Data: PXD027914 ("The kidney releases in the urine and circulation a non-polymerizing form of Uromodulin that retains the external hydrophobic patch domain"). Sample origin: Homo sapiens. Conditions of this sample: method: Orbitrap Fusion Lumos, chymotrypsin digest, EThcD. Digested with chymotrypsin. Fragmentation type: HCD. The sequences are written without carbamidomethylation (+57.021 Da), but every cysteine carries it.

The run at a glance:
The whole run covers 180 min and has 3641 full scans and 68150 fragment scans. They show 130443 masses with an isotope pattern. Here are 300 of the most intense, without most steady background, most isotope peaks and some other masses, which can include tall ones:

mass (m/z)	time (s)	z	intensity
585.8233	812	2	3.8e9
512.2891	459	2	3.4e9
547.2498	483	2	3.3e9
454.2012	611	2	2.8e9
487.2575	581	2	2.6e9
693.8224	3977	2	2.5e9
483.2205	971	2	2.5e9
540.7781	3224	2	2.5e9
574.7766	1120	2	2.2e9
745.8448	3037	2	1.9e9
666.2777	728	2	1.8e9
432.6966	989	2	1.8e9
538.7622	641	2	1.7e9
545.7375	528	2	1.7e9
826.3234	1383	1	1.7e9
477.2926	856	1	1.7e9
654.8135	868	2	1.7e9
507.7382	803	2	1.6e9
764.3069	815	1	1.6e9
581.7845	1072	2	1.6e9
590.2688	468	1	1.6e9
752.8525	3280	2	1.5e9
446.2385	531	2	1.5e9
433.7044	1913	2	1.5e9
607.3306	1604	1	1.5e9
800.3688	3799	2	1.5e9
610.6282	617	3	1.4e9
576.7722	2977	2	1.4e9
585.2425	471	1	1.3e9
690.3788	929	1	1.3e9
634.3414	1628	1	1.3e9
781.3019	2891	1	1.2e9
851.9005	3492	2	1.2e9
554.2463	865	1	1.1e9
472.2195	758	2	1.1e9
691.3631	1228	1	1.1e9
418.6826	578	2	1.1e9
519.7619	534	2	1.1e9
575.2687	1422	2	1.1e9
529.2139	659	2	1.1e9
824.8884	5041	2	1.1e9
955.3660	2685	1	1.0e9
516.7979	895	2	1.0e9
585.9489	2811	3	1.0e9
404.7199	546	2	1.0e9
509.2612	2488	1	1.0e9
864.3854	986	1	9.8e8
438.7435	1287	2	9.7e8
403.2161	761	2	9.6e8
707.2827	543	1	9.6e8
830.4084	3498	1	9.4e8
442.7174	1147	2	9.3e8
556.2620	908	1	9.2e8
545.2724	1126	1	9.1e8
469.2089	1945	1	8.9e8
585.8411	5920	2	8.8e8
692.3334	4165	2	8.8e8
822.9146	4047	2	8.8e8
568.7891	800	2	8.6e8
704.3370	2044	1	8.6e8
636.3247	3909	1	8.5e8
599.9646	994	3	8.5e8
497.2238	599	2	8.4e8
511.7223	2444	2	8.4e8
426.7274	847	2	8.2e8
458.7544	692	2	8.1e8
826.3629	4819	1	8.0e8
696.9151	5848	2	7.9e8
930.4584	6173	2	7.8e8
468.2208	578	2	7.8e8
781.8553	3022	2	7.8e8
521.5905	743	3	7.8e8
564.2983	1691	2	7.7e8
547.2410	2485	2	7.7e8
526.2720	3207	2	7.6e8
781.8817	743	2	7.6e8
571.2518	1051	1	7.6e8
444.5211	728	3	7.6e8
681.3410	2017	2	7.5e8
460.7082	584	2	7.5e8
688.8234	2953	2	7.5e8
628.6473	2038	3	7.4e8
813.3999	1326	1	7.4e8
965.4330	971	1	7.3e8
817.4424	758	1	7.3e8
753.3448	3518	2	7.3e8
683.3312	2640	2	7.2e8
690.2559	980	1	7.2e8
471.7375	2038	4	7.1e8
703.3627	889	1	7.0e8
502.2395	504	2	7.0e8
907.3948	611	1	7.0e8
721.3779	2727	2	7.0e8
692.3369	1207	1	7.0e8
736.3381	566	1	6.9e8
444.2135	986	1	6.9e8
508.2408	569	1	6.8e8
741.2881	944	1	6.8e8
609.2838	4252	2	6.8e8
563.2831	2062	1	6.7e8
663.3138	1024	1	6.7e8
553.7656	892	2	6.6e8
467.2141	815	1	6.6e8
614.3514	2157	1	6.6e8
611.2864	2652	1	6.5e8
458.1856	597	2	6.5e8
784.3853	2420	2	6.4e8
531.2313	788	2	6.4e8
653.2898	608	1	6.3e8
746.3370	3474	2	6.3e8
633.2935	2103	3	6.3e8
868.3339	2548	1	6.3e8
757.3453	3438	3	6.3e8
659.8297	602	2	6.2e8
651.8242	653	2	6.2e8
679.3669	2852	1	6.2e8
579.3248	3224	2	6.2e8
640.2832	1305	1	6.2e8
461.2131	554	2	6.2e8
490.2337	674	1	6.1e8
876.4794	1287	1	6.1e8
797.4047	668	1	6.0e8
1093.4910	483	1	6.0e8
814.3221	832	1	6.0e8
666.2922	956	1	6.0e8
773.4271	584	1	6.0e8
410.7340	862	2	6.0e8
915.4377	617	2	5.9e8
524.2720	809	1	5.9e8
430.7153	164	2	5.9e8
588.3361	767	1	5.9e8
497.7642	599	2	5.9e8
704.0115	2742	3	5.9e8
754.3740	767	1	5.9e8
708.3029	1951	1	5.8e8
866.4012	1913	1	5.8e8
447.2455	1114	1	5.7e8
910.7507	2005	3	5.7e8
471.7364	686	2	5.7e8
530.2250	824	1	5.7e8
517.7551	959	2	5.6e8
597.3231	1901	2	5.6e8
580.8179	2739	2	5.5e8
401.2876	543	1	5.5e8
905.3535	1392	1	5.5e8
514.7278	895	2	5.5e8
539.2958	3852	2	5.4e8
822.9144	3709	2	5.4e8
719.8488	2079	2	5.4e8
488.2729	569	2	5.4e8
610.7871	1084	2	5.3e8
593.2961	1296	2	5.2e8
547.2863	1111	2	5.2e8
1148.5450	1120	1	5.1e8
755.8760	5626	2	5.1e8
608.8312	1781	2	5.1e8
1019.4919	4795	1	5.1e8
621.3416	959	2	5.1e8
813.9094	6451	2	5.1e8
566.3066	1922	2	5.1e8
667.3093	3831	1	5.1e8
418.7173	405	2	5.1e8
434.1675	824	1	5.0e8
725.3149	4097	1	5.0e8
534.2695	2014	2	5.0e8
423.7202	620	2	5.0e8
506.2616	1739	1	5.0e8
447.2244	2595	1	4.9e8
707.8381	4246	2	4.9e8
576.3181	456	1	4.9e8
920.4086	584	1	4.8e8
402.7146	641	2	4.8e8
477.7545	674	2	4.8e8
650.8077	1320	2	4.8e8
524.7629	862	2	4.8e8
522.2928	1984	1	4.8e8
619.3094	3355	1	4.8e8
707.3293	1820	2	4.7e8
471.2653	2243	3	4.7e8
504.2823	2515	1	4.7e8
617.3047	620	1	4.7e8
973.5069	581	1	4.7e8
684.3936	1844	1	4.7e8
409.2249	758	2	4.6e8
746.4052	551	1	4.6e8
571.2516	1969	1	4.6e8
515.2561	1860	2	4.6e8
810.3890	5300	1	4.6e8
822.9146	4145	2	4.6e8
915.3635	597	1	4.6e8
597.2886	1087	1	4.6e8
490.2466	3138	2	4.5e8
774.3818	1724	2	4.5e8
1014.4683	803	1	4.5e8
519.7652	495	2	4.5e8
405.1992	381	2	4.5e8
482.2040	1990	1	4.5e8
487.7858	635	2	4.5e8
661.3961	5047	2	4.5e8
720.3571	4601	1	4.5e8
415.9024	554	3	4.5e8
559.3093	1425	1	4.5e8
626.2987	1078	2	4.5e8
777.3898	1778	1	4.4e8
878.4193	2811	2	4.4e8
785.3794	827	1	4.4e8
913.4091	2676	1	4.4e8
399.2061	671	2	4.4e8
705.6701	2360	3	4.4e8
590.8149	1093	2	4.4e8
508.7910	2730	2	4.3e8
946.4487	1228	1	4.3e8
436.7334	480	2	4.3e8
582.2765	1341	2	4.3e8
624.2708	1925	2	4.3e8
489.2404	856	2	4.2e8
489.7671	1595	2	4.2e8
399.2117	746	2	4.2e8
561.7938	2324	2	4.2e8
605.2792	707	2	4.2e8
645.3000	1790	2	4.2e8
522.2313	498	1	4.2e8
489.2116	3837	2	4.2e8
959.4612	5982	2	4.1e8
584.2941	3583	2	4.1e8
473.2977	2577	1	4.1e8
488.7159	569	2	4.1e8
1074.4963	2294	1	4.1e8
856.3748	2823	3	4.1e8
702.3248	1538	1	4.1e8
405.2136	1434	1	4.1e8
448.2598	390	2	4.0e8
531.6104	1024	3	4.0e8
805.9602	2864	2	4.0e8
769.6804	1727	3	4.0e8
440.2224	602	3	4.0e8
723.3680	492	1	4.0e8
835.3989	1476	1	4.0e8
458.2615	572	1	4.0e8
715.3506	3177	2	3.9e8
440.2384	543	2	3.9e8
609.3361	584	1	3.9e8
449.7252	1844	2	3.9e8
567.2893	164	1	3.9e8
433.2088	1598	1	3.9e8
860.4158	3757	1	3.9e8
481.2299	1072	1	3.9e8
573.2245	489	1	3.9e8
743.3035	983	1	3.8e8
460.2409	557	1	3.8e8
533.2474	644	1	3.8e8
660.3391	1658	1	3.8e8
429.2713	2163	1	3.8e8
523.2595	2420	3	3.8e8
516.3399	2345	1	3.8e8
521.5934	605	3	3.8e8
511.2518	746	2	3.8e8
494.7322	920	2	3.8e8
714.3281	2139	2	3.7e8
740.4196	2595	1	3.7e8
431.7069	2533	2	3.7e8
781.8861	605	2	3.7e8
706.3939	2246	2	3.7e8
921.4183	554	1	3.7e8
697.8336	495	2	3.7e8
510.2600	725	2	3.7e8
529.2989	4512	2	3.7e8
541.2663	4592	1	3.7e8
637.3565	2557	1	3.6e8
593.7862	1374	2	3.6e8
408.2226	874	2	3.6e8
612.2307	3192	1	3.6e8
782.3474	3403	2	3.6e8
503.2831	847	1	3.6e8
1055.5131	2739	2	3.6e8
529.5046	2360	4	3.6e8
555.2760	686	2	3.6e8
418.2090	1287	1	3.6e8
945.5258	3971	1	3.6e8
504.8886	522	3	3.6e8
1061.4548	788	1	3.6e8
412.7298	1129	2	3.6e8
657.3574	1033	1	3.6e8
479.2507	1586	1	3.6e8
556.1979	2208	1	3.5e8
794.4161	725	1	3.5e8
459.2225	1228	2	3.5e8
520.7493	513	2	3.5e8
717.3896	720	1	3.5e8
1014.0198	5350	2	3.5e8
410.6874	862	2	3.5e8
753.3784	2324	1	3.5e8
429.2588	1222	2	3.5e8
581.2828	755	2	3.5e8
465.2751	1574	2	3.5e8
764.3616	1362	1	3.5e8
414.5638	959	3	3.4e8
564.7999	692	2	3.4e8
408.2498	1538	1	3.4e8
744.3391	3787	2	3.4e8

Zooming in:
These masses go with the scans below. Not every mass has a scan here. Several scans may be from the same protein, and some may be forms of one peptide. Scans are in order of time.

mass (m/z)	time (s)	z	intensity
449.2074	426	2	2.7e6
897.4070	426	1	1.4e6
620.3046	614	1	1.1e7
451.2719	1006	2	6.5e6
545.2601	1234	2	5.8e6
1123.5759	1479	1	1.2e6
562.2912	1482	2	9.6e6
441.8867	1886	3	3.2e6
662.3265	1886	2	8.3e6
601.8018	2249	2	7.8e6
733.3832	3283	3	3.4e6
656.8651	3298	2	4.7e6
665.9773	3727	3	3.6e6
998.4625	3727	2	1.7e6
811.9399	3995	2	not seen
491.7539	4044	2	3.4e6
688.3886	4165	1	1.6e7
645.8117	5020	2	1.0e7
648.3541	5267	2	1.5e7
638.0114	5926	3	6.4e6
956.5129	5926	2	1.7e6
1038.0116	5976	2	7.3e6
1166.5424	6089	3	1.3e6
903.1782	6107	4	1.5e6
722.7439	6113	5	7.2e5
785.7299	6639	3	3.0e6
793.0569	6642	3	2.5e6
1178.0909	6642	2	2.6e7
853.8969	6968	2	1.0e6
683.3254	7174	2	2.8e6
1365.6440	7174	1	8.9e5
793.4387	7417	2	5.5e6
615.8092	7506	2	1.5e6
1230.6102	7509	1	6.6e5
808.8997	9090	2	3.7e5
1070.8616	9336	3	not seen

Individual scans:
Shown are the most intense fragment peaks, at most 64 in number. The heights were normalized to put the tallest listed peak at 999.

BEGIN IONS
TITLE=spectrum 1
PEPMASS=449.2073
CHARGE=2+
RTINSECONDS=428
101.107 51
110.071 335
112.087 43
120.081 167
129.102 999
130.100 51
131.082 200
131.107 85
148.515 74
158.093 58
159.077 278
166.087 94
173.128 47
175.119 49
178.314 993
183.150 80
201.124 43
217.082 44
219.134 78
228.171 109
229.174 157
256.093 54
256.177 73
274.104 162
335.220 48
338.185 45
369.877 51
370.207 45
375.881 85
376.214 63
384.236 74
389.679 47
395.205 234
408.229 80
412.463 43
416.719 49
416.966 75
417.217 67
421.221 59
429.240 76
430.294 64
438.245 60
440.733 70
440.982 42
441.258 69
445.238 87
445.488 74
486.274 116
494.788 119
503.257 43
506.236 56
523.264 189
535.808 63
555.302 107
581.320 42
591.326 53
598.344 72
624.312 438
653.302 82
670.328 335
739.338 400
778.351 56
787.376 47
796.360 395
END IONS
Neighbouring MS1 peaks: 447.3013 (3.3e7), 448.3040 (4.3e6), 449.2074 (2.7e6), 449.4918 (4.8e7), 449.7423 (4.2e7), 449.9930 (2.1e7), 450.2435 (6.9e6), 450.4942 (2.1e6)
Shortlist:
- TGDTQGRY, near certain
From: Alpha-1B-glycoprotein (A1BG, P04217)
Peak identities:
mz,ion
624.312,y5
739.338,y6
796.360,y7
159.077,b2
395.205,y3
131.082,a2
523.264,y4
274.104,b3
506.236,y4-NH3
778.351,y7-H2O
256.093,b3-H2O
389.679,y7-H2O++
338.185,y2
112.087,imm R-NH3
Probable co-eluting peptide: RVQGNDHSATRERRL (4+, m/z 449.49): b2 256.177, b3 384.236, b4 441.258, b5 555.302, b6 670.328

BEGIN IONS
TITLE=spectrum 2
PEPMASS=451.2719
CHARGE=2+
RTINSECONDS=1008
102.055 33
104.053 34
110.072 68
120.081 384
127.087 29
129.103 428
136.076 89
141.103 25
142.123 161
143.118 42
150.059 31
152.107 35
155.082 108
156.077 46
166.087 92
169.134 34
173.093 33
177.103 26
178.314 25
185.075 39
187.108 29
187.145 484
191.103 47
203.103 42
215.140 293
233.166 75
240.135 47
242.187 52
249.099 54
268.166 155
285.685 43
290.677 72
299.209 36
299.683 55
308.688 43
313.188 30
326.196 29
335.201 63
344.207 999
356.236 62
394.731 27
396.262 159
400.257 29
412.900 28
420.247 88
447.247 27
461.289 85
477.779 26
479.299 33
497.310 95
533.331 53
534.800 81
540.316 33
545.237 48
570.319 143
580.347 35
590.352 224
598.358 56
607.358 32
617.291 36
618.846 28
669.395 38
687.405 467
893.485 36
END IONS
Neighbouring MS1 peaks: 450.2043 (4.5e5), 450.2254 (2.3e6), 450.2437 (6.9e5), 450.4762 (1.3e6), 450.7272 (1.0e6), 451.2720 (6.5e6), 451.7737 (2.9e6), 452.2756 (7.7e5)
Shortlist:
- ITPGLKTTA, near certain
From: Alpha-1B-glycoprotein (A1BG, P04217)
Peak identities:
mz,ion
344.207,y7++
187.145,a2
687.405,y7
215.140,b2
590.352,y6
396.262,int(PGLK)
268.166,int(PGL)
155.082,int(PG)
497.310,int(PGLKT)
420.247,y4
335.201,y7-H2O++
598.358,int(PGLKTT)
533.331,y5
242.187,int(LK)
191.103,y2
203.103,int(TT)
669.395,y7-H2O
299.209,int(GLK)
173.093,y2-H2O
400.257,int(GLKT)
127.087,int(PG-CO)
394.731,y8++

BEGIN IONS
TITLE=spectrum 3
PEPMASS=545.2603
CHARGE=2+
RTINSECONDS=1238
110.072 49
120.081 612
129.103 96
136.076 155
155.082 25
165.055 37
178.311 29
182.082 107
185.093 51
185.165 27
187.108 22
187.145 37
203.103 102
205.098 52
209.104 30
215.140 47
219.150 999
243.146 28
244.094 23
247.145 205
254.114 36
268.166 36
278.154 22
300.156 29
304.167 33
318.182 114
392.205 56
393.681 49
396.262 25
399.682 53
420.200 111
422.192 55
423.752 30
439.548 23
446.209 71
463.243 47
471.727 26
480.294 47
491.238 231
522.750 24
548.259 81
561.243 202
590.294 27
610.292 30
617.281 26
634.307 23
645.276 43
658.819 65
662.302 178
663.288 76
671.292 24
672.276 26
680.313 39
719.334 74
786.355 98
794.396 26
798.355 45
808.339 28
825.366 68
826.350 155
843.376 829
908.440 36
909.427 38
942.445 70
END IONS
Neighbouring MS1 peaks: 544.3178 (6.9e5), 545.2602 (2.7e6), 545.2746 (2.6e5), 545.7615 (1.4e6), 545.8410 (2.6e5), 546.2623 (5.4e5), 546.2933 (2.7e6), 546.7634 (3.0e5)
Shortlist:
- FVGPQHAGNY, near certain
From: Alpha-1B-glycoprotein (A1BG, P04217)
Peak identities:
mz,ion
219.150,a2
843.376,y8
120.081,imm F
491.238,int(PQHAG)
247.145,b2
561.243,y5
136.076,imm Y
826.350,y8-NH3
420.200,int(GPQH)
182.082,y1
786.355,y7
446.209,b9-NH3++
942.445,y9
422.192,y8++
110.072,imm H
393.681,y7++
908.440,b9
304.167,b3
209.104,int(HA)
471.727,y9++
672.276,y6-NH3
794.396,b8
155.082,int(GP)

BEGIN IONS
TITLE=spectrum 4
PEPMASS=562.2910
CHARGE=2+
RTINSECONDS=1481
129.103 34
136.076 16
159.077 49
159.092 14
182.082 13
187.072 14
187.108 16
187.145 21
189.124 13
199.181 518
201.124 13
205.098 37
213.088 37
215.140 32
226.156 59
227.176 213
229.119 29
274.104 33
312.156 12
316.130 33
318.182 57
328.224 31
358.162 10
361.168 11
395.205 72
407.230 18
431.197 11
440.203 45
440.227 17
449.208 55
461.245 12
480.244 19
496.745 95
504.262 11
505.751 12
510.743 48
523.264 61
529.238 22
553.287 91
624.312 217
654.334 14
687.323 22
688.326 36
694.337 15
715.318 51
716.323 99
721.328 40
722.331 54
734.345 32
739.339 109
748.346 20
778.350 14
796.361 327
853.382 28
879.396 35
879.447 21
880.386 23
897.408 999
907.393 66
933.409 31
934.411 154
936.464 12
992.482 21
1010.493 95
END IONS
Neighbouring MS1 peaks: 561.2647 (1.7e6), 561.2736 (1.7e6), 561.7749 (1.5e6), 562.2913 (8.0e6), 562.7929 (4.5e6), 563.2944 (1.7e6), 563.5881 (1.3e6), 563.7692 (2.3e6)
Against scan 1, this peptide measures about 226.17 Da heavier. The peaks in common include scan 1's y3, y4, y5, y6 and y7.
Shortlist:
- LLTGDTQGRY, near certain
From: Alpha-1B-glycoprotein (A1BG, P04217)
Peak identities:
mz,ion
897.408,y8
199.181,a2
796.361,y7
624.312,y5
227.176,b2
739.339,y6
496.745,y9-H2O++
1010.493,y9
553.287,prec-H2O++
395.205,y3
523.264,y4
449.208,y8++
159.077,int(TG)
440.203,y8-H2O++
721.328,y6-H2O
879.396,y8-H2O
274.104,int(TGD)
215.140,int(LT)
328.224,b3
880.386,y8-NH3
992.482,y9-H2O
187.145,int(LT-CO)
136.076,imm Y
778.350,y7-H2O
182.082,y1
505.751,y9++
361.168,y6-H2O++

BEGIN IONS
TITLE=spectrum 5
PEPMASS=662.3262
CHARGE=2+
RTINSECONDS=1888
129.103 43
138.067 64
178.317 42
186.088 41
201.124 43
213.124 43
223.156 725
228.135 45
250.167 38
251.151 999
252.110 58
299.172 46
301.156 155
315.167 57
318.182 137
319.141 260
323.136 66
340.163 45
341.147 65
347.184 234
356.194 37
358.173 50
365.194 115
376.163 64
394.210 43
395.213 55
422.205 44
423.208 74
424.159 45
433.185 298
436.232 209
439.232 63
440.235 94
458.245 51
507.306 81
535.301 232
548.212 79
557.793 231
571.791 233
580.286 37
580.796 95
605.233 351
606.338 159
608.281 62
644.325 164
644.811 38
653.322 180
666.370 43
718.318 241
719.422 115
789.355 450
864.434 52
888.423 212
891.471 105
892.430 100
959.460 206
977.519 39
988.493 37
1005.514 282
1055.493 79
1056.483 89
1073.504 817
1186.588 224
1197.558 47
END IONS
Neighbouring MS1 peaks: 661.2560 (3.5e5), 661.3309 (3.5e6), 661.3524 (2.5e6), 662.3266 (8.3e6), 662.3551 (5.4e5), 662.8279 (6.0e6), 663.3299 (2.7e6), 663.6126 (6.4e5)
Shortlist:
- HLNAVALGDGGHY, near certain
From: Alpha-1B-glycoprotein (A1BG, P04217)
Peak identities:
mz,ion
251.151,b2
1073.504,y11
223.156,a2
789.355,y8
605.233,y6
433.185,y4
1005.514,b11
319.141,y2
718.318,y7
347.184,b3-H2O
571.791,b12++
535.301,b5
1186.588,y12
888.423,y9
436.232,b4
959.460,y10
653.322,prec-H2O++
606.338,b6
365.194,b3
719.422,b7
891.471,b9
1056.483,y11-NH3
507.306,a5
548.212,y5
1055.493,y11-H2O
376.163,y3
252.110,int(GGH)
299.172,int(LNA)
228.135,int(LN)
186.088,int(NA)
977.519,a11
356.194,int(NAVA)
988.493,b11-NH3

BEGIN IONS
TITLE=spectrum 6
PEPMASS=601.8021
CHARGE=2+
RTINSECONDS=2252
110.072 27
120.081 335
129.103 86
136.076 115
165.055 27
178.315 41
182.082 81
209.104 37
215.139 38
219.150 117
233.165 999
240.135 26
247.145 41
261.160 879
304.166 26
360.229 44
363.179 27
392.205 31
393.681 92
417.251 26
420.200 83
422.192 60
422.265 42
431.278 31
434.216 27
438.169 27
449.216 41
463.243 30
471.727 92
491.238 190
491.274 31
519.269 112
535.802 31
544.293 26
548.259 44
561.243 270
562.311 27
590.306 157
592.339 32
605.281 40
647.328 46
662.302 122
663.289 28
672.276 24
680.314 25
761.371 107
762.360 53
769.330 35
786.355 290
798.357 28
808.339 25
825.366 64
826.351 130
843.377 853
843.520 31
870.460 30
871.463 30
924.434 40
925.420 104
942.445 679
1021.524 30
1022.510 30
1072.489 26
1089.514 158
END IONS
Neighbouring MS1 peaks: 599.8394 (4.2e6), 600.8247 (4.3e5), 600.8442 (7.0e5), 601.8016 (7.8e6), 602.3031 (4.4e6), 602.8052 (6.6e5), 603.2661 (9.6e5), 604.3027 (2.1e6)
Compared with scan 3, the neutral mass is about 113.08 Da heavier. Recurring here: scan 3's y1, y5, y7, y7++, y8, y8++, y9 and y9++. Moved by the same mass: that scan's b2 to 360.229 (b3 here), b3 to 417.251 (b4 here), b9 to 1021.524 (b10 here).
Shortlist:
- IFVGPQHAGNY, near certain
From: Alpha-1B-glycoprotein (A1BG, P04217)
Peak identities:
mz,ion
233.165,a2
261.160,b2
843.377,y8
942.445,y9
120.081,imm F
786.355,y7
561.243,y5
491.238,int(PQHAG)
1089.514,y10
826.351,y8-NH3
219.150,int(FV-CO)
136.076,imm Y
925.420,y9-NH3
393.681,y7++
471.727,y9++
420.200,int(GPQH)
182.082,y1
422.192,y8++
360.229,b3
247.145,int(FV)
605.281,int(PQHAGN)
209.104,int(HA)
769.330,y7-NH3
1021.524,b10
363.179,int(PQH)
434.216,int(PQHA)
110.072,imm H
417.251,b4
1072.489,y10-NH3
304.166,int(FVG)
672.276,y6-NH3

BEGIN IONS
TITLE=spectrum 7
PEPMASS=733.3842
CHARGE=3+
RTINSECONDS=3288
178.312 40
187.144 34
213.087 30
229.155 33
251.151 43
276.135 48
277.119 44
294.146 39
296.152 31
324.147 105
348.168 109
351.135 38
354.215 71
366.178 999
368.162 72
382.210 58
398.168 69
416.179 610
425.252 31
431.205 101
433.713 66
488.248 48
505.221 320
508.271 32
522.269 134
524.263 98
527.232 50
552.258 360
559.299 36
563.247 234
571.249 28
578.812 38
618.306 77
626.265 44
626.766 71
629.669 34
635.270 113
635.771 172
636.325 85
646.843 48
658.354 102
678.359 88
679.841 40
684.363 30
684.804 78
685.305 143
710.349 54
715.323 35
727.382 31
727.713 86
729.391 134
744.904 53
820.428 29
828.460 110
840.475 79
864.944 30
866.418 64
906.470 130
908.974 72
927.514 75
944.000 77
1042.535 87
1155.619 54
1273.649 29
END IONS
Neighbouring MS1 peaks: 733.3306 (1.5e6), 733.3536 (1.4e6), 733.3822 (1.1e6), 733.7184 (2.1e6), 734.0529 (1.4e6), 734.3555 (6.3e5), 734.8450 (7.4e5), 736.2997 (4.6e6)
Shortlist:
- KN(-17.03)GVAQEPVHLDSPAIKHQF, likely
From: Alpha-1B-glycoprotein (A1BG, P04217), if the peptide is right
Peak identities:
mz,ion
366.178,int(HLD)
522.269,b10++
906.470,b9
431.205,y3
1042.535,y9
727.713,prec-NH3+++
636.325,b12++
840.475,y7
944.000,b18-H2O++
927.514,y8
908.974,y16++
354.215,a4
382.210,b4
710.349,b7
1155.619,y10
744.904,y13++
646.843,y11++
276.135,y2-H2O
277.119,y2-NH3
679.841,b13++
294.146,y2
578.812,b11++
559.299,y4
727.382,prec-H2O+++
864.944,y15-NH3++
820.428,b16++

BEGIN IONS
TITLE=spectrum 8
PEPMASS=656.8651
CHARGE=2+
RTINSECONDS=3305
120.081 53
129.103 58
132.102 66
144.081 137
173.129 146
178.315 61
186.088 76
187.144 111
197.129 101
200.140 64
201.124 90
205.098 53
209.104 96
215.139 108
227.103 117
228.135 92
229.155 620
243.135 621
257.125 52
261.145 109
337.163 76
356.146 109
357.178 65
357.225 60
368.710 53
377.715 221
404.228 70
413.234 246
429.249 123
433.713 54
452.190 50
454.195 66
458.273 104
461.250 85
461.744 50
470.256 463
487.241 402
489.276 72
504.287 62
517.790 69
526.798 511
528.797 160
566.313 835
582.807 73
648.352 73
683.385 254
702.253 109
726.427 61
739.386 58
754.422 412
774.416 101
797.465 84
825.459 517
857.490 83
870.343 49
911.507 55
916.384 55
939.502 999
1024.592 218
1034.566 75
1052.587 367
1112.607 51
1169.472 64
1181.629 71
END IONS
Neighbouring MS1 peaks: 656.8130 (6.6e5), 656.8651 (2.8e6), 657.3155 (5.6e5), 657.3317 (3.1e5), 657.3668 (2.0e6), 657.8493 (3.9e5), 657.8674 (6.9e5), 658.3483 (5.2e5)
Shortlist:
- TVRTPGAAANLEL, near certain
From: Alpha-1B-glycoprotein (A1BG, P04217)
Peak identities:
mz,ion
939.502,b10
243.135,y2-H2O
825.459,b9
526.798,b11++
470.256,b10++
754.422,b8
1052.587,b11
683.385,b7
413.234,b9++
377.715,b8++
1024.592,a11
173.129,a2
261.145,y2
458.273,b4
228.135,int(NL)
201.124,b2
461.250,b10-H2O++
797.465,a9
186.088,int(AN)
582.807,b12-NH3++
648.352,prec-NH3++
1181.629,b12
404.228,b9-H2O++
517.790,b11-H2O++
132.102,y1
357.178,int(NLE)
200.140,int(NL-CO)
726.427,a8
357.225,b3
911.507,a10
368.710,b8-H2O++
257.125,int(AAN)
1112.607,y11
461.744,b10-NH3++

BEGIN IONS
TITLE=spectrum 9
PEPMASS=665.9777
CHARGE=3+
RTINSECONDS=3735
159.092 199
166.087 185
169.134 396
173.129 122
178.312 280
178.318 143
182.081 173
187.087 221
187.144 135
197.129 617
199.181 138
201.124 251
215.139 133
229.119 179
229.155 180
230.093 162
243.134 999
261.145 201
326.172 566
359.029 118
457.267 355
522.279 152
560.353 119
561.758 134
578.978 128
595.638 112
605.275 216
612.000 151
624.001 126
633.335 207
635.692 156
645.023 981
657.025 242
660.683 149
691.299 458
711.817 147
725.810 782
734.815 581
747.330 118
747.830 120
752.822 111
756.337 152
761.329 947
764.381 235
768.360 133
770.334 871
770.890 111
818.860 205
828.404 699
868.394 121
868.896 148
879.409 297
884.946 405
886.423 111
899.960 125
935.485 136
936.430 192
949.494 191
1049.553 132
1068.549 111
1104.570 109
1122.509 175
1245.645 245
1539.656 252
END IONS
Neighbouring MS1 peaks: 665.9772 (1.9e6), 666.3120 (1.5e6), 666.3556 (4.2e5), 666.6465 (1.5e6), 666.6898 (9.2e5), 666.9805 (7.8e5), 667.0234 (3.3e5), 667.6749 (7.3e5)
Shortlist:
- RLHDNQN(+0.98)GWSGDSAPVEL, near certain
From: Alpha-1B-glycoprotein (A1BG, P04217)
Peak identities:
mz,ion
243.134,y2-H2O
761.329,b14-H2O++
770.334,b14++
725.810,b13-H2O++
197.129,int(PV)
734.815,b13++
326.172,int(PVE)
691.299,b12++
169.134,int(PV-CO)
457.267,y4
879.409,b7
1539.656,b14
201.124,int(VE-CO)
764.381,b6
605.275,b10++
818.860,b15++
261.145,y2
159.092,imm W
936.430,b8
229.119,int(VE)
1122.509,b9
522.279,b4
868.896,b16++ 13C
561.758,b9++
868.394,b16++

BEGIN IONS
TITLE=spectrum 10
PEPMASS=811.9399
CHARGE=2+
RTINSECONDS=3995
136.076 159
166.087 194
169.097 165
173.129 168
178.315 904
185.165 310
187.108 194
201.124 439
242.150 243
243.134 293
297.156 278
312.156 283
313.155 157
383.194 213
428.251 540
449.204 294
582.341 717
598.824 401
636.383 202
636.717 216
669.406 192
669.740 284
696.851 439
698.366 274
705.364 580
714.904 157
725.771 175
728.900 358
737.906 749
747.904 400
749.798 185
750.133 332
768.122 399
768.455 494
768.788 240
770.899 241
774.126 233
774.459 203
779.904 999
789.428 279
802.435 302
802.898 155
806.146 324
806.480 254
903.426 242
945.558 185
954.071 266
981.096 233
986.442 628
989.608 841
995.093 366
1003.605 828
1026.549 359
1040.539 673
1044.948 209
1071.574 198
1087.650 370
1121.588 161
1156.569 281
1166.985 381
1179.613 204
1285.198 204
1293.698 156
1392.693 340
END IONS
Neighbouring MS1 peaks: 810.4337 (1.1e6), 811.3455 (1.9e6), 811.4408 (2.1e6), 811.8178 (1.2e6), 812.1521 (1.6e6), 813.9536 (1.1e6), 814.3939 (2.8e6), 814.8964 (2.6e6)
Shortlist:
- LVPRSSTSPDRIFF selected as M+1, very likely
From: Alpha-1B-glycoprotein (A1BG, P04217)
Peak identities:
mz,ion
582.341,y4
1040.539,b10
705.364,y12++
696.851,y12-NH3++
598.824,b11++
728.900,b13++
1392.693,y12-NH3
185.165,a2
802.435,prec-H2O++
1156.569,y10
1179.613,b11-NH3
166.087,y1
313.155,y2

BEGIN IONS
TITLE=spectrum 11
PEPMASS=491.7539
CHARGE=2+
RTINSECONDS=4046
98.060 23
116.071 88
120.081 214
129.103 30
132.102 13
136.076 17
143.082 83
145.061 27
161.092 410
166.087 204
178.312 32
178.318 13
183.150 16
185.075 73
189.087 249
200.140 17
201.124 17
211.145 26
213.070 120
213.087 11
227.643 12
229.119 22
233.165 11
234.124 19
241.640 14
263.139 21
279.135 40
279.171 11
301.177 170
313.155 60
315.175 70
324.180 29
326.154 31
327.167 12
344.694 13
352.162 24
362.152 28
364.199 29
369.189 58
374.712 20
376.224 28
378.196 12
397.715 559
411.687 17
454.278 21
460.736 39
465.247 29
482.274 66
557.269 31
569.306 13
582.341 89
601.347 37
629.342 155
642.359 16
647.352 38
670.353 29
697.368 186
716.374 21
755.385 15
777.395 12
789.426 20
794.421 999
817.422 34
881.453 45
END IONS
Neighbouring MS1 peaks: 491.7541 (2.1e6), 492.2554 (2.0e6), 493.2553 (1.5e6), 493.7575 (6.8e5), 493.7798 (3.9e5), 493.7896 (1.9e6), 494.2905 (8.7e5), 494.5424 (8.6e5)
Shortlist:
- TSPDRIFF, near certain
From: Alpha-1B-glycoprotein (A1BG, P04217)
Peak identities:
mz,ion
794.421,y6
397.715,y6++
161.092,a2
189.087,b2
120.081,imm F
166.087,y1
697.368,y5
629.342,int(PDRIF)
582.341,y4
482.274,int(PDRI)
313.155,y2
369.189,int(PDR)
881.453,y7
279.135,b5++
817.422,b7
557.269,b5
670.353,b6
789.426,a7
642.359,a6
327.167,b6-NH3++
777.395,y6-NH3
213.087,int(PD)

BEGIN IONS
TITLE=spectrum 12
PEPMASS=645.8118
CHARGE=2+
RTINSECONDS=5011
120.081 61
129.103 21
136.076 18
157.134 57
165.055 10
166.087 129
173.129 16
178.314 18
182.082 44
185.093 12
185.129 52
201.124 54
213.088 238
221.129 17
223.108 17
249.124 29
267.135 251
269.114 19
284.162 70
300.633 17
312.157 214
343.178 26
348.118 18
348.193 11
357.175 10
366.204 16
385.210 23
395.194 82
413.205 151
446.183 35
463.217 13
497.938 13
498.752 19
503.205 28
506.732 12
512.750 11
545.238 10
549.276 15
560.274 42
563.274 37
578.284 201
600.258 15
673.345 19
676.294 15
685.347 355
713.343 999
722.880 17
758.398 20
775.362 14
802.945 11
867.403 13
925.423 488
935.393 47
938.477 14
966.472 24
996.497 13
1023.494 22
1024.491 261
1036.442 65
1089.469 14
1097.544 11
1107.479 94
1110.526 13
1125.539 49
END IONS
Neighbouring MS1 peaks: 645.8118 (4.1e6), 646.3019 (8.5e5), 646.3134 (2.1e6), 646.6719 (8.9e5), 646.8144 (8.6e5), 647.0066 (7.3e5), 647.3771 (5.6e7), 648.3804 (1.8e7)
Shortlist:
- RCEGPIPDVTF, near certain
From: Alpha-1B-glycoprotein (A1BG, P04217)
Peak identities:
mz,ion
713.343,b6
925.423,b8
685.347,a6
1024.491,b9
267.135,y2
213.088,int(PD)
312.157,int(PDV)
578.284,y5
413.205,int(PDVT)
166.087,y1
120.081,imm F
201.124,int(VT)
1125.539,b10
560.274,y5-H2O
563.274,b10++
446.183,b3
249.124,y2-H2O
503.205,b4
300.633,b5++
173.129,int(VT-CO)
366.204,y3
600.258,b5
996.497,a9
463.217,b8++
185.093,int(PD-CO)
348.193,y3-H2O
512.750,b9++
1097.544,a10
357.175,b6++

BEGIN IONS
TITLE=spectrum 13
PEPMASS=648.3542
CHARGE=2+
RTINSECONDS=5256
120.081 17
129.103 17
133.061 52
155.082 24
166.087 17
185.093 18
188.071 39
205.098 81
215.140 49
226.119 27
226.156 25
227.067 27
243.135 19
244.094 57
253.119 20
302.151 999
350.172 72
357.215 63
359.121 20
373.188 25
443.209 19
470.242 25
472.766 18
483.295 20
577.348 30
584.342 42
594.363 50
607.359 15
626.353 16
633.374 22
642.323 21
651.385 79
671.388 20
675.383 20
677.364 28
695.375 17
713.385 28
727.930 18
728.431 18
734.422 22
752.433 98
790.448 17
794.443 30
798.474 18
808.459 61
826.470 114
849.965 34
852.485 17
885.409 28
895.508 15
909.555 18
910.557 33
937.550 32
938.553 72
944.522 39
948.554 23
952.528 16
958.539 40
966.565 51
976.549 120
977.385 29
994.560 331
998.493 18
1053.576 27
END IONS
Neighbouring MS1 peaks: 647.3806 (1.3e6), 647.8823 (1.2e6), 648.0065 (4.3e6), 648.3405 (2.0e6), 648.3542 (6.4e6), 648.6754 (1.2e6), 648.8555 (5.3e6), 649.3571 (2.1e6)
Shortlist:
- ELTGPKSLPAPW, near certain
From: Alpha-1B-glycoprotein (A1BG, P04217)
Peak identities:
mz,ion
302.151,y2
994.560,b10
976.549,b10-H2O
826.470,b8
205.098,y1
808.459,b8-H2O
966.565,a10
594.363,int(PKSLPA)
215.140,a2
713.385,b7
1053.576,y10
373.188,y3
470.242,y4
226.156,int(PK)
155.082,int(GP)
243.135,b2
798.474,a8
695.375,b7-H2O
952.528,y9
626.353,b6
895.508,y8

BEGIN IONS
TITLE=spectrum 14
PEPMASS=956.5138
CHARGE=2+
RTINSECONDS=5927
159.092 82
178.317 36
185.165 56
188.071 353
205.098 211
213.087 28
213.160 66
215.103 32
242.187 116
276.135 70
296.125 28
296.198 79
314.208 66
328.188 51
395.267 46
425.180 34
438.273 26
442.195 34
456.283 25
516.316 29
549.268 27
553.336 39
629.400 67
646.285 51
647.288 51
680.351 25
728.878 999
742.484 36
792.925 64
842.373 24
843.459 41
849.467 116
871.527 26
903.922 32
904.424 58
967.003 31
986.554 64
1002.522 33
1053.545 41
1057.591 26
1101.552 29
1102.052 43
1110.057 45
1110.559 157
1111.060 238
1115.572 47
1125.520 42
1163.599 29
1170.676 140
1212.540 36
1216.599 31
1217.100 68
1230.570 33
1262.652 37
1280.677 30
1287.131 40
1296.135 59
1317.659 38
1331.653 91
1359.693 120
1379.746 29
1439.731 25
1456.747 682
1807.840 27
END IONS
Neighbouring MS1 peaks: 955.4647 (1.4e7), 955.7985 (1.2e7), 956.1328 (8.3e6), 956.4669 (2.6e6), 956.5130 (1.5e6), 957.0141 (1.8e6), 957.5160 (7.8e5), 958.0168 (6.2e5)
Shortlist:
- VDLKPPFGGSAPSERLEL, very likely
From: Alpha-1B-glycoprotein (A1BG, P04217)
Peak identities:
mz,ion
728.878,y14++
1456.747,y14
205.098,int(FG)
1359.693,y13
849.467,y16++
242.187,int(LK)
792.925,y15++
328.188,b3
1115.572,y11
843.459,y7
553.336,b5
1262.652,y12
215.103,b2
438.273,b4-H2O
456.283,b4
680.351,y13++
1439.731,y14-NH3

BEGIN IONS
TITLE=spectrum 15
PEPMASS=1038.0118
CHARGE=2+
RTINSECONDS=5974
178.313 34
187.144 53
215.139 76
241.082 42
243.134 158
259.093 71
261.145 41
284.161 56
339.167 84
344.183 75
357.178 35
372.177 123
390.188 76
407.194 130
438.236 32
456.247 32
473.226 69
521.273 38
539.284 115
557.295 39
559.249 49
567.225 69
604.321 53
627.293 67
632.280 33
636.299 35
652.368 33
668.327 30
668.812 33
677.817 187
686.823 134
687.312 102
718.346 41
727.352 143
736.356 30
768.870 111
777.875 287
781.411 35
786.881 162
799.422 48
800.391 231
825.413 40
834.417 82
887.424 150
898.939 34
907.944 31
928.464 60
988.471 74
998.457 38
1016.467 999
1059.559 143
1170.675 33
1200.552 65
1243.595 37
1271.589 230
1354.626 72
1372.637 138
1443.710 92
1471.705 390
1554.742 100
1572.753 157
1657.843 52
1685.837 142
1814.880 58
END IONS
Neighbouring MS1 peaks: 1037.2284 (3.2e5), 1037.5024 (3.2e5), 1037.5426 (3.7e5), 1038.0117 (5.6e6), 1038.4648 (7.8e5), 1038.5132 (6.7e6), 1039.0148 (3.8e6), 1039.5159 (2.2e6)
Shortlist:
- RTDGEGALSEPSATVTIEEL, near certain
From: Alpha-1B-glycoprotein (A1BG, P04217)
Peak identities:
mz,ion
1016.467,b10
1471.705,b15
777.875,b16-H2O++
800.391,b8
1271.589,b13
677.817,b14-H2O++
786.881,b16++
243.134,y2-H2O
1572.753,b16
887.424,b9
727.352,b15-H2O++
1059.559,y10
1685.837,b17
1372.637,b14
686.823,b14++
372.177,y3-H2O
687.312,b7
1554.742,b16-H2O
1443.710,a15
834.417,b17-H2O++
390.188,y3
215.139,int(TI)
344.183,int(TIE)
988.471,a10
1354.626,b14-H2O
259.093,int(EE)
473.226,int(TIEE)
627.293,b13-H2O++
1200.552,b12
1814.880,b18
604.321,y5
187.144,int(TI-CO)
1657.843,a17
559.249,b5
241.082,int(EE-H2O)
261.145,y2
557.295,int(PSATVT)
998.457,b10-H2O
1243.595,a13
357.178,int(PSAT)
636.299,b13++
898.939,b18-H2O++
456.247,int(PSATV)
907.944,b18++
736.356,b15++

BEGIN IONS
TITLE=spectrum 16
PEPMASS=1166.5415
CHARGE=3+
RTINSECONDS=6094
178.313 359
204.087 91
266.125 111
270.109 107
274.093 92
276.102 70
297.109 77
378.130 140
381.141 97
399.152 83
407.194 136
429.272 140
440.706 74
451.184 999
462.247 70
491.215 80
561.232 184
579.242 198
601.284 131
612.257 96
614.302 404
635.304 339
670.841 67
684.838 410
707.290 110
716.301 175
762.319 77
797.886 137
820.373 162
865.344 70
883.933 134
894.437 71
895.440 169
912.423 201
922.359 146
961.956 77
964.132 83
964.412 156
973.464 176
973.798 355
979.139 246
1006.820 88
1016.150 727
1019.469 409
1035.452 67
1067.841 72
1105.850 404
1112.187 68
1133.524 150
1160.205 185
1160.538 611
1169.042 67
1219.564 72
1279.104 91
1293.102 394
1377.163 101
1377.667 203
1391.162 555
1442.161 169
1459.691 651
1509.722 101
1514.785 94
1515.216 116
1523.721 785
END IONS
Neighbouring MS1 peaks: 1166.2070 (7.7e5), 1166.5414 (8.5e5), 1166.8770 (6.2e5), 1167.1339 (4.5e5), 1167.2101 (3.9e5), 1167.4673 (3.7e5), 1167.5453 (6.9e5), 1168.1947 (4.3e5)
Shortlist:
- RREGDHEFLEVPEAQEDVEATFPVHQPGN(+0.98)Y selected as M+1, very likely
From: Alpha-1B-glycoprotein (A1BG, P04217)
Peak identities:
mz,ion
451.184,y4
1523.721,b26++
1459.691,y13
1160.538,y10
1391.162,b24++
684.838,b11++
1019.469,b17++
614.302,b5
1293.102,b22++
635.304,b10++
912.423,y8
579.242,y5
1160.205,prec-H2O+++
716.301,y6
1442.161,y25++
1133.524,b19++
797.886,b13++
1515.216,b26-NH3++
266.125,int(HQ)
270.109,int(PGN(+0.98))
297.109,y2
961.956,b16++
440.706,b7++
1219.564,b21++
462.247,int(PVHQ)
1169.042,b20++

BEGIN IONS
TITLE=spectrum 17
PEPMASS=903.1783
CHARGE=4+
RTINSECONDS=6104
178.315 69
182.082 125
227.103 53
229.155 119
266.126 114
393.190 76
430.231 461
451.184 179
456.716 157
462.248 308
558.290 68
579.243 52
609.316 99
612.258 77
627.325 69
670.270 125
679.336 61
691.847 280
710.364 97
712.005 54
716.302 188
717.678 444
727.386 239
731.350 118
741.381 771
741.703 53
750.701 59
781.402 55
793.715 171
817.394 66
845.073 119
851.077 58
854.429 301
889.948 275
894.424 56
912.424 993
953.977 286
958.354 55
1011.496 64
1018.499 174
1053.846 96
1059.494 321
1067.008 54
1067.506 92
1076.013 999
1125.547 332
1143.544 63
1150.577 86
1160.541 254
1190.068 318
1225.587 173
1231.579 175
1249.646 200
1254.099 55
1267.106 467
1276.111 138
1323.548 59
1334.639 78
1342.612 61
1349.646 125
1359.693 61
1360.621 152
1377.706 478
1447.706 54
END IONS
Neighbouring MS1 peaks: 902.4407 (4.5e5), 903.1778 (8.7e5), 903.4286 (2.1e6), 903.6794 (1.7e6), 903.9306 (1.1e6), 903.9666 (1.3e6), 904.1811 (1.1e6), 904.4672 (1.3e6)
Shortlist:
- LRREGDHEFLEVPEAQEDVEATFPVHQPGN(+0.98)Y, very likely
From: Alpha-1B-glycoprotein (A1BG, P04217)
Peak identities:
mz,ion
1076.013,b18++
912.424,y8
741.381,b12++
1267.106,b22-H2O++
717.678,b18+++
1125.547,b19++
1059.494,y9
1190.068,b20++
462.248,int(PVHQ)
854.429,b14++
953.977,b16++
691.847,b11++
889.948,b15++
1160.541,y10
727.386,b6
716.302,y6
451.184,y4
1231.579,y11
1018.499,b17++
1225.587,b21++
793.715,b20+++
456.716,y8++
1360.621,y12
1276.111,b22++
1349.646,b23++
182.082,y1
670.270,int(PEAQED)
266.126,int(HQ)
710.364,b6-NH3
1053.846,b27+++
1067.506,b18-NH3++
627.325,b10++
817.394,b21+++
1143.544,b30+++
1342.612,y12-H2O
679.336,b17+++
750.701,b19+++
851.077,b22+++
1067.008,b18-H2O++
1447.706,b25++
227.103,int(PE)
579.243,y5

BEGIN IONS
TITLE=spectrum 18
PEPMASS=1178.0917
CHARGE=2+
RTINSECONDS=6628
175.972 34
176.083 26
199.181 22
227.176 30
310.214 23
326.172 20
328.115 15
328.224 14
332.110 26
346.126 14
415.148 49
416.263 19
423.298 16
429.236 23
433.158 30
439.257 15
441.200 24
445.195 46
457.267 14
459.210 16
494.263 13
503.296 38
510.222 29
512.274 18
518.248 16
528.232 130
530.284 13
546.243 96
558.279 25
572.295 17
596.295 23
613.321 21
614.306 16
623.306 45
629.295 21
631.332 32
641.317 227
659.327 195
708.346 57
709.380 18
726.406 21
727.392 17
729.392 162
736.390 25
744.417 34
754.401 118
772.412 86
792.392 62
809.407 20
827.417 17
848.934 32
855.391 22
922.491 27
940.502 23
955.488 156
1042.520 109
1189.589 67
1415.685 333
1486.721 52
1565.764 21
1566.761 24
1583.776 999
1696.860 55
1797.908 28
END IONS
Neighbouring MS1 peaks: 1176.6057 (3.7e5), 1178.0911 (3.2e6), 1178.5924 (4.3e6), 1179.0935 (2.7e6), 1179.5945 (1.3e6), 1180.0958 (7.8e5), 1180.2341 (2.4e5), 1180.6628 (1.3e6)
Shortlist:
- ILSDETLPAPEFSPEPESGRAL, near certain
From: Alpha-1B-glycoprotein (A1BG, P04217)
Peak identities:
mz,ion
1583.776,y15
1415.685,y13
641.317,b6-H2O
659.327,b6
729.392,y7
955.488,y9
754.401,b7-H2O
1042.520,y10
772.412,b7
1189.589,y11
792.392,y15++
708.346,y13++
1696.860,y16
1486.721,y14
445.195,int(LSDE)
503.296,y5
744.417,a7
631.332,a6
848.934,y16++
433.158,int(SDET)
227.176,b2
1797.908,y17
922.491,b9-H2O
332.110,int(SDE)
558.279,b5
1566.761,y15-NH3
940.502,b9
429.236,b4
199.181,a2
629.295,int(PAPEFS)
1565.764,y15-H2O
416.263,y4
459.210,int(DETL)
328.115,int(DET-H2O)
346.126,int(DET)
530.284,a5

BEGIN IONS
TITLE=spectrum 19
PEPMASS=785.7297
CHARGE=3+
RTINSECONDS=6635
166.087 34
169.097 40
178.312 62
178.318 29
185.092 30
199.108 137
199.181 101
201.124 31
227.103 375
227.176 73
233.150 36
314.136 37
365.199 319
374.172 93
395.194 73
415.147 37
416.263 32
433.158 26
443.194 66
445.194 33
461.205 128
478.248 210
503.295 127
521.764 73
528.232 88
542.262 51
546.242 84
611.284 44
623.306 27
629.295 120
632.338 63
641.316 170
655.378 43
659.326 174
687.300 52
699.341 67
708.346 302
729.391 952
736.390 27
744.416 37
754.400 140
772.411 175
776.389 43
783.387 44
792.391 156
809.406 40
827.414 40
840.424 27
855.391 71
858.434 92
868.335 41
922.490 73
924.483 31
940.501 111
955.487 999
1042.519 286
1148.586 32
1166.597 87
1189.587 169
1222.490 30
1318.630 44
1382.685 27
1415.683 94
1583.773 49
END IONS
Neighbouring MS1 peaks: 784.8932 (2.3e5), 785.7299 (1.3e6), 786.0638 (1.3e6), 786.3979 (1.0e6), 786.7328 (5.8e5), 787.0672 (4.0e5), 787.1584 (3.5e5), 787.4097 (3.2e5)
The same neutral mass as scan 18, in a different charge state and at about the same time. Recurring here: that scan's y7, y9, y10, y11, y13, y13++, y15 and y15++.
Shortlist:
- ILSDETLPAPEFSPEPESGRAL, near certain
From: Alpha-1B-glycoprotein (A1BG, P04217)
Peak identities:
mz,ion
955.487,y9
729.391,y7
227.103,int(PE)
365.199,y7++
708.346,y13++
1042.519,y10
478.248,y9++
772.411,b7
659.326,b6
641.316,b6-H2O
1189.587,y11
792.391,y15++
754.400,b7-H2O
199.108,int(PE-CO)
461.205,int(PEFS)
503.295,y5
629.295,int(PAPEFS)
940.501,b9
199.181,a2
1415.683,y13
374.172,int(PEF)
858.434,y8
1166.597,b11
227.176,b2
395.194,int(PAPE)
922.490,b9-H2O
521.764,y10++
699.341,y13-H2O++
632.338,y6
687.300,int(PEFSPE)
542.262,int(PAPEF)
1583.773,y15
1318.630,y12
783.387,y15-H2O++
169.097,int(PA)
314.136,int(SPE)
744.416,a7
445.194,int(LSDE)
1148.586,b11-H2O
416.263,y4
201.124,int(LS)
185.092,int(SP)
1382.685,b13-H2O
840.424,y8-H2O
433.158,int(SDET)

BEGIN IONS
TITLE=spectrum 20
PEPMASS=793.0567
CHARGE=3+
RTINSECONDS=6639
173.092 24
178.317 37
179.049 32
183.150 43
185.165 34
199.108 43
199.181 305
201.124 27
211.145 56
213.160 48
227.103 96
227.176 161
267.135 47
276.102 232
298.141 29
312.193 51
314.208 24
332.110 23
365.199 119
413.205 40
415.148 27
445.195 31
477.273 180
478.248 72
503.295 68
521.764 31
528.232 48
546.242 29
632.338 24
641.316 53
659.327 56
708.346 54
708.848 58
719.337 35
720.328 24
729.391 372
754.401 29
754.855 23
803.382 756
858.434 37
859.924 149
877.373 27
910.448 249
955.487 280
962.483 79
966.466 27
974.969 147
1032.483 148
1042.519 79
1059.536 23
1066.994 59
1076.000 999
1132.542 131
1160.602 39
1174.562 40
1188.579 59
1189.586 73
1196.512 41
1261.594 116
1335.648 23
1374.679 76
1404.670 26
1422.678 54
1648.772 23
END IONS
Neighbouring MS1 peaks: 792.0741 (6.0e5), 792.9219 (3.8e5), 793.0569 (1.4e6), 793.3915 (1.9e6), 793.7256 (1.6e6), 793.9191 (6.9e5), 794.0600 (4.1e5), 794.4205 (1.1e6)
Shortlist: no confident match

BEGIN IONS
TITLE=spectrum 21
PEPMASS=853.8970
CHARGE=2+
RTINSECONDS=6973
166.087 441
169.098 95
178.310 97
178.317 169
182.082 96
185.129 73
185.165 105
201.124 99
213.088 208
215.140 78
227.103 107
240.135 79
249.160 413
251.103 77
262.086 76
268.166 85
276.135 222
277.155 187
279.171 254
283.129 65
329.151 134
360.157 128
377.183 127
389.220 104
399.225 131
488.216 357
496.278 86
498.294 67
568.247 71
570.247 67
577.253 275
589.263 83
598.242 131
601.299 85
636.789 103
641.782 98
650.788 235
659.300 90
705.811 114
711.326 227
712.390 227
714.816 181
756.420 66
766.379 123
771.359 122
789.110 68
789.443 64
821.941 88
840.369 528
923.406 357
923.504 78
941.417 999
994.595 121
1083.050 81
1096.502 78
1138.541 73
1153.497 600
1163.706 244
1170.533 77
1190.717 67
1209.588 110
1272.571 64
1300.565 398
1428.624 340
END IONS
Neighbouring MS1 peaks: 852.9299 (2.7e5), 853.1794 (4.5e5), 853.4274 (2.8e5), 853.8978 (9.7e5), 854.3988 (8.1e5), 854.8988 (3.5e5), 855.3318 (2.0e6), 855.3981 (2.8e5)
Shortlist:
- TCQAHLETPDFQLF, near certain
From: Alpha-1B-glycoprotein (A1BG, P04217)
Peak identities:
mz,ion
941.417,b8
1153.497,b10
840.369,b7
166.087,y1
1300.565,b11
488.216,int(PDFQ)
923.406,b8-H2O
1428.624,b12
577.253,b10++
279.171,y2
650.788,b11++
711.326,b6
276.135,int(FQ)
213.088,int(PD)
714.816,b12++
598.242,b5
360.157,int(PDF)
766.379,y6
771.359,b13++
705.811,b12-H2O++
389.220,y3-H2O
641.782,b11-H2O++
601.299,int(PDFQL)
262.086,b2
568.247,b10-H2O++
570.247,a5
1272.571,a11

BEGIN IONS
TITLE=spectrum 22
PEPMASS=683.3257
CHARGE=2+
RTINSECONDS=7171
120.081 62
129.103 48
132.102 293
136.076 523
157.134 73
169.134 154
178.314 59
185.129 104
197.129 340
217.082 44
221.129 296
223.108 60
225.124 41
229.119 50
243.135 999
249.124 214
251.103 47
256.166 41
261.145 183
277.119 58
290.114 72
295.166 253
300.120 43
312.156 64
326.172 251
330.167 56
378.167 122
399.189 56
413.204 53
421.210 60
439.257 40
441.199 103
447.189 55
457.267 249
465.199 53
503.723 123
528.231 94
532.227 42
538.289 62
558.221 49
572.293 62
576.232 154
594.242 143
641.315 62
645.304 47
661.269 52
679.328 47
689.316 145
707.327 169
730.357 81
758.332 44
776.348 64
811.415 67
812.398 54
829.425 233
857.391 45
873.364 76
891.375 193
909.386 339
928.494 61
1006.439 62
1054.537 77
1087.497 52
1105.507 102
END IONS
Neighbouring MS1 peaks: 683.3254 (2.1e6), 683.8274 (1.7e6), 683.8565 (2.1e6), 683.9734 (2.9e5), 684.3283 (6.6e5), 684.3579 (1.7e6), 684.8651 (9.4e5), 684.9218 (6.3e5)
Shortlist:
- TFESELSDPVEL, near certain
From: Alpha-1B-glycoprotein (A1BG, P04217)
Peak identities:
mz,ion
243.135,y2-H2O
197.129,int(PV)
909.386,b8
221.129,a2
132.102,y1
326.172,int(PVE)
457.267,y4
249.124,b2
891.375,b8-H2O
261.145,y2
707.327,b6
576.232,b5-H2O
169.134,int(PV-CO)
689.316,b6-H2O
594.242,b5
378.167,b3
441.199,int(DPVE)
1105.507,b10
312.156,int(DPV)
776.348,b7-H2O
641.315,y6-H2O
1006.439,b9
120.081,imm F
572.293,y5
277.119,int(FE)
399.189,int(SDPV)
330.167,int(SEL)
447.189,b4-H2O
465.199,b4
413.204,int(LSDP)
1087.497,b10-H2O
229.119,int(VE)
679.328,a6
217.082,int(ES)
300.120,int(SDP)
439.257,y4-H2O

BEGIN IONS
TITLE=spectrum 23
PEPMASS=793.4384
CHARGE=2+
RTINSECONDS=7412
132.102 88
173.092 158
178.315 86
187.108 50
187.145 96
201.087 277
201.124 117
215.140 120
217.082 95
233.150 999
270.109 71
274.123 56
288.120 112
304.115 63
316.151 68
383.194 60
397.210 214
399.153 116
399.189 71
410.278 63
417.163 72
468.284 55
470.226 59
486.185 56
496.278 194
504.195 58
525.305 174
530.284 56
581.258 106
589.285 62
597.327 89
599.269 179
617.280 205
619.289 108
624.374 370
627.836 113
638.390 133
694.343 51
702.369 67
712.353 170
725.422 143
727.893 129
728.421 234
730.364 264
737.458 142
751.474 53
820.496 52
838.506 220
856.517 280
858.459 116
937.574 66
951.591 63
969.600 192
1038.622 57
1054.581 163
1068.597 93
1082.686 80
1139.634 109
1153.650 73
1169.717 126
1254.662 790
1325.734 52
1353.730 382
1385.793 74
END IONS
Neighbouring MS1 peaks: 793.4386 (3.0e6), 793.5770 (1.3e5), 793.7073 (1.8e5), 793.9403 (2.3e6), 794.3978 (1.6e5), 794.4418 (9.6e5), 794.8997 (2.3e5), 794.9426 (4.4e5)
Shortlist:
- AESESLLKPLAN(+0.98)VTL, near certain
From: Alpha-1B-glycoprotein (A1BG, P04217)
Peak identities:
mz,ion
233.150,y2
1254.662,b12
1353.730,b13
856.517,y8
201.087,b2
730.364,b7
728.421,y7
838.506,y8-H2O
397.210,int(PLAN(+0.98))
617.280,b6
496.278,int(PLAN(+0.98)V)
969.600,y9
599.269,b6-H2O
712.353,b7-H2O
173.092,a2
727.893,b14++
1169.717,y11
215.140,y2-H2O
201.124,int(SL)
399.153,b4-H2O
858.459,b8
627.836,b12++
288.120,b3
1139.634,b11
217.082,int(ES)
1068.597,b10
597.327,int(PLAN(+0.98)VT)
132.102,y1
1082.686,y10
1385.793,y13
417.163,b4
270.109,b3-H2O
316.151,int(N(+0.98)VT)
702.369,a7
951.591,y9-H2O
410.278,int(KPLA)
304.115,int(SES)
589.285,a6
504.195,b5
486.185,b5-H2O
1325.734,a13

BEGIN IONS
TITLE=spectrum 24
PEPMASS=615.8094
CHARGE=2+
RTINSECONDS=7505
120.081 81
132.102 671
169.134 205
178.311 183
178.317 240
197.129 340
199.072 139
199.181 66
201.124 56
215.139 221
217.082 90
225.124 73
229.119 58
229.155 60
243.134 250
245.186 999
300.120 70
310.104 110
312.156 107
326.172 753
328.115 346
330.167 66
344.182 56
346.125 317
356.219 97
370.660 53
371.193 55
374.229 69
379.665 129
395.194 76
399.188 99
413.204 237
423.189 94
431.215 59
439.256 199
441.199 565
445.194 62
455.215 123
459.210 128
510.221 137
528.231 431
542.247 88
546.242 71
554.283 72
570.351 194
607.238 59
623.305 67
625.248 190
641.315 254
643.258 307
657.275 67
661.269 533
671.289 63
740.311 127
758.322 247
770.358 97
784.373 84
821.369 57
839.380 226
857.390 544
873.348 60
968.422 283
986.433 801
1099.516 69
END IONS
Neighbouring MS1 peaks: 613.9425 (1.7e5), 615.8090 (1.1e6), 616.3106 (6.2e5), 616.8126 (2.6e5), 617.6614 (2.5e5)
Shortlist:
- ESELSDPVELL, near certain
From: Alpha-1B-glycoprotein (A1BG, P04217)
Peak identities:
mz,ion
245.186,y2
986.433,b9
326.172,int(PVE)
132.102,y1
441.199,b4-H2O
857.390,b8
661.269,b6
528.231,b5-H2O
328.115,b3-H2O
197.129,int(PV)
346.125,b3
643.258,b6-H2O
968.422,b9-H2O
243.134,int(EL)
758.322,b7
413.204,int(LSDP)
839.380,b8-H2O
215.139,int(EL-CO)
169.134,int(PV-CO)
439.256,int(PVEL)
570.351,y5
199.072,b2-H2O
459.210,b4
740.311,b7-H2O
312.156,int(DPV)
399.188,int(SDPV)
356.219,y3-H2O
217.082,b2
225.124,int(EL-H2O)
546.242,b5
300.120,int(SDP)
374.229,y3
1099.516,b10
330.167,int(SEL)
445.194,int(ELSD)
431.215,a4
229.119,int(VE)
201.124,int(LS)

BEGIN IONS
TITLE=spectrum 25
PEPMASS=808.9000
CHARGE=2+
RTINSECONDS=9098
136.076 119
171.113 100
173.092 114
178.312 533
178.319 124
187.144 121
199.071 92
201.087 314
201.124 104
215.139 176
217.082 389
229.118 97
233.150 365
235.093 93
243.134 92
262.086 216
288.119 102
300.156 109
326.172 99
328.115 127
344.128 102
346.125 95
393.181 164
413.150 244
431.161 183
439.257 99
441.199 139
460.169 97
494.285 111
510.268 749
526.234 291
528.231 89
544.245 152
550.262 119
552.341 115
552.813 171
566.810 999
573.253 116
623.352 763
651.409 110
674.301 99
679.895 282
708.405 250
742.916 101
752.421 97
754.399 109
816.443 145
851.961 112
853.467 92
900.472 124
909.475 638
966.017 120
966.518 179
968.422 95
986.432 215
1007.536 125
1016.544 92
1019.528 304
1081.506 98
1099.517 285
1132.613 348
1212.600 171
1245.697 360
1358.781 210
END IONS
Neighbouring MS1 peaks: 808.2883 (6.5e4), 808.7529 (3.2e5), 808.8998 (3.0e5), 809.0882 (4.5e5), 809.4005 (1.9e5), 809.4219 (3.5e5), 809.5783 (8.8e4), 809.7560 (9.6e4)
Relative to scan 24, this peptide measures about 386.18 Da heavier. The peaks in common include scan 24's b2, b3, b9 and b10.
Shortlist:
- ESELSDPVELLVAES, very likely
From: Alpha-1B-glycoprotein (A1BG, P04217)
Peak identities:
mz,ion
217.082,b2
1099.517,b10
986.432,b9
1212.600,b11
441.199,b4-H2O
328.115,b3-H2O
288.119,y3-H2O
1081.506,b10-H2O
346.125,b3
968.422,b9-H2O
235.093,y2
199.071,b2-H2O
528.231,b5-H2O

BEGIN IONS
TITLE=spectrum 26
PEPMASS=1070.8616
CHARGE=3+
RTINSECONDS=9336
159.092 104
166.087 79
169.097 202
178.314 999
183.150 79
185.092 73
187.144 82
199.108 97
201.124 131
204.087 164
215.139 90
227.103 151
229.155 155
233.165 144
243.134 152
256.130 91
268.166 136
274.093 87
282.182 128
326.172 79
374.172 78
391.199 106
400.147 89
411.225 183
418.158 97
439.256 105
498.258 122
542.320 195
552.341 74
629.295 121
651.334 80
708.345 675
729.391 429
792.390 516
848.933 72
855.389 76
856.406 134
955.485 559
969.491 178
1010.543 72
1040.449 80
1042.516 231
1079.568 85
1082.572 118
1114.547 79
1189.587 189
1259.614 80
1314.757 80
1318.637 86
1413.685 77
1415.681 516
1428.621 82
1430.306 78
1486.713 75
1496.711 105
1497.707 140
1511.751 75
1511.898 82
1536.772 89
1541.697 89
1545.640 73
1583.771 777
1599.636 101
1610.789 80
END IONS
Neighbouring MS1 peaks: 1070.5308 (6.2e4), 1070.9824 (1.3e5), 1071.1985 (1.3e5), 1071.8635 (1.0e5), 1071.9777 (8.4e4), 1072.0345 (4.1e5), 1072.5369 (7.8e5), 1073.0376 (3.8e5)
Against scan 18, the neutral mass is about 855.39 Da heavier. Recurring here: scan 18's y10, y11, y13, y13++, y14, y15, y15++ and y16++. Moved by the same mass: that scan's b2 to 1082.572 (b11 here), b5 to 1413.685 (b14 here).
Shortlist:
- SGDSAPVELILSDETLPAPEFSPEPESGRAL, very likely
From: Alpha-1B-glycoprotein (A1BG, P04217)
Peak identities:
mz,ion
1583.771,y15
708.345,y13++
955.485,y9
792.390,y15++
1415.681,y13
729.391,y7
1042.516,y10
169.097,int(AP)
1189.587,y11
969.491,b10
243.134,int(EL)
227.103,int(PE)
1497.707,b15-H2O 13C
268.166,int(APV)
856.406,b9
201.124,int(LS)
282.182,int(LPA)
629.295,int(PAPEFS)
1082.572,b11
439.256,int(PVEL)
1496.711,b15-H2O
418.158,b5
199.108,int(PE-CO)
256.130,int(SAP)
215.139,int(TL)
400.147,b5-H2O
1318.637,y12
187.144,int(TL-CO)
326.172,int(PVE)
374.172,int(PEF)
1413.685,b14
1486.713,y14
552.341,int(PVELI)
185.092,int(SP)
848.933,y16++

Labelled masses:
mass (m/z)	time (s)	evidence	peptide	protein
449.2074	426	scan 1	TGDTQGRY	A1BG
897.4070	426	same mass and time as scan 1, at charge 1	TGDTQGRY	A1BG
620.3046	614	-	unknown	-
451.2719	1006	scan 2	ITPGLKTTA	A1BG
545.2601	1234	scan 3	FVGPQHAGNY	A1BG
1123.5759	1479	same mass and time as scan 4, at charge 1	LLTGDTQGRY	A1BG
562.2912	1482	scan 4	LLTGDTQGRY	A1BG
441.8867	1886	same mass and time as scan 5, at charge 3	HLNAVALGDGGHY	A1BG
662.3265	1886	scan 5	HLNAVALGDGGHY	A1BG
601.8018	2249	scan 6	IFVGPQHAGNY	A1BG
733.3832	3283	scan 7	KN(-17.03)GVAQEPVHLDSPAIKHQF (uncertain)	A1BG, if the peptide is right
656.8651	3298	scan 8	TVRTPGAAANLEL	A1BG
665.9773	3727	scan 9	RLHDNQN(+0.98)GWSGDSAPVEL	A1BG
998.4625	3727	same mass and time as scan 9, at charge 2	RLHDNQN(+0.98)GWSGDSAPVEL	A1BG
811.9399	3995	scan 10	LVPRSSTSPDRIFF selected as M+1	A1BG
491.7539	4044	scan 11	TSPDRIFF	A1BG
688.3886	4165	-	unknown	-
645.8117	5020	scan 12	RCEGPIPDVTF	A1BG
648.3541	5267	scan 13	ELTGPKSLPAPW	A1BG
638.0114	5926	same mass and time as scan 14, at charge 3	VDLKPPFGGSAPSERLEL	A1BG
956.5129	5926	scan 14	VDLKPPFGGSAPSERLEL	A1BG
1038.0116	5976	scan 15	RTDGEGALSEPSATVTIEEL	A1BG
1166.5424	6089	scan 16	RREGDHEFLEVPEAQEDVEATFPVHQPGN(+0.98)Y selected as M+1	A1BG
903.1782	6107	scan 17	LRREGDHEFLEVPEAQEDVEATFPVHQPGN(+0.98)Y	A1BG
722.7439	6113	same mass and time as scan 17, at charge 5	LRREGDHEFLEVPEAQEDVEATFPVHQPGN(+0.98)Y	A1BG
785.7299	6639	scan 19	ILSDETLPAPEFSPEPESGRAL	A1BG
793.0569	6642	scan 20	unknown	-
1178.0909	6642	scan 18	ILSDETLPAPEFSPEPESGRAL	A1BG
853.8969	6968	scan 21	TCQAHLETPDFQLF	A1BG
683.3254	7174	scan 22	TFESELSDPVEL	A1BG
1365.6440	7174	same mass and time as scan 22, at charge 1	TFESELSDPVEL	A1BG
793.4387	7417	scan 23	AESESLLKPLAN(+0.98)VTL	A1BG
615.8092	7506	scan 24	ESELSDPVELL	A1BG
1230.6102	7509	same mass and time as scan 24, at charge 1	ESELSDPVELL	A1BG
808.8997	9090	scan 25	ESELSDPVELLVAES	A1BG
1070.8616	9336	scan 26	SGDSAPVELILSDETLPAPEFSPEPESGRAL	A1BG

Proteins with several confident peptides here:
- Scans 1, 2, 3, 4, 5, 6, 8, 9, 10, 11, 12, 13, 14, 15, 16, 17, 18, 19, 21, 22, 23, 24, 25 and 26: 23 peptides of Alpha-1B-glycoprotein (A1BG, P04217). These scans cover residues 33-61, 82-91, 109-120, 129-137, 150-180, 185-204, 251-277, 282-321, 377-394, 422-432, 445-468 and 479-495 of its 495 residues. Scan 7 may belong here too.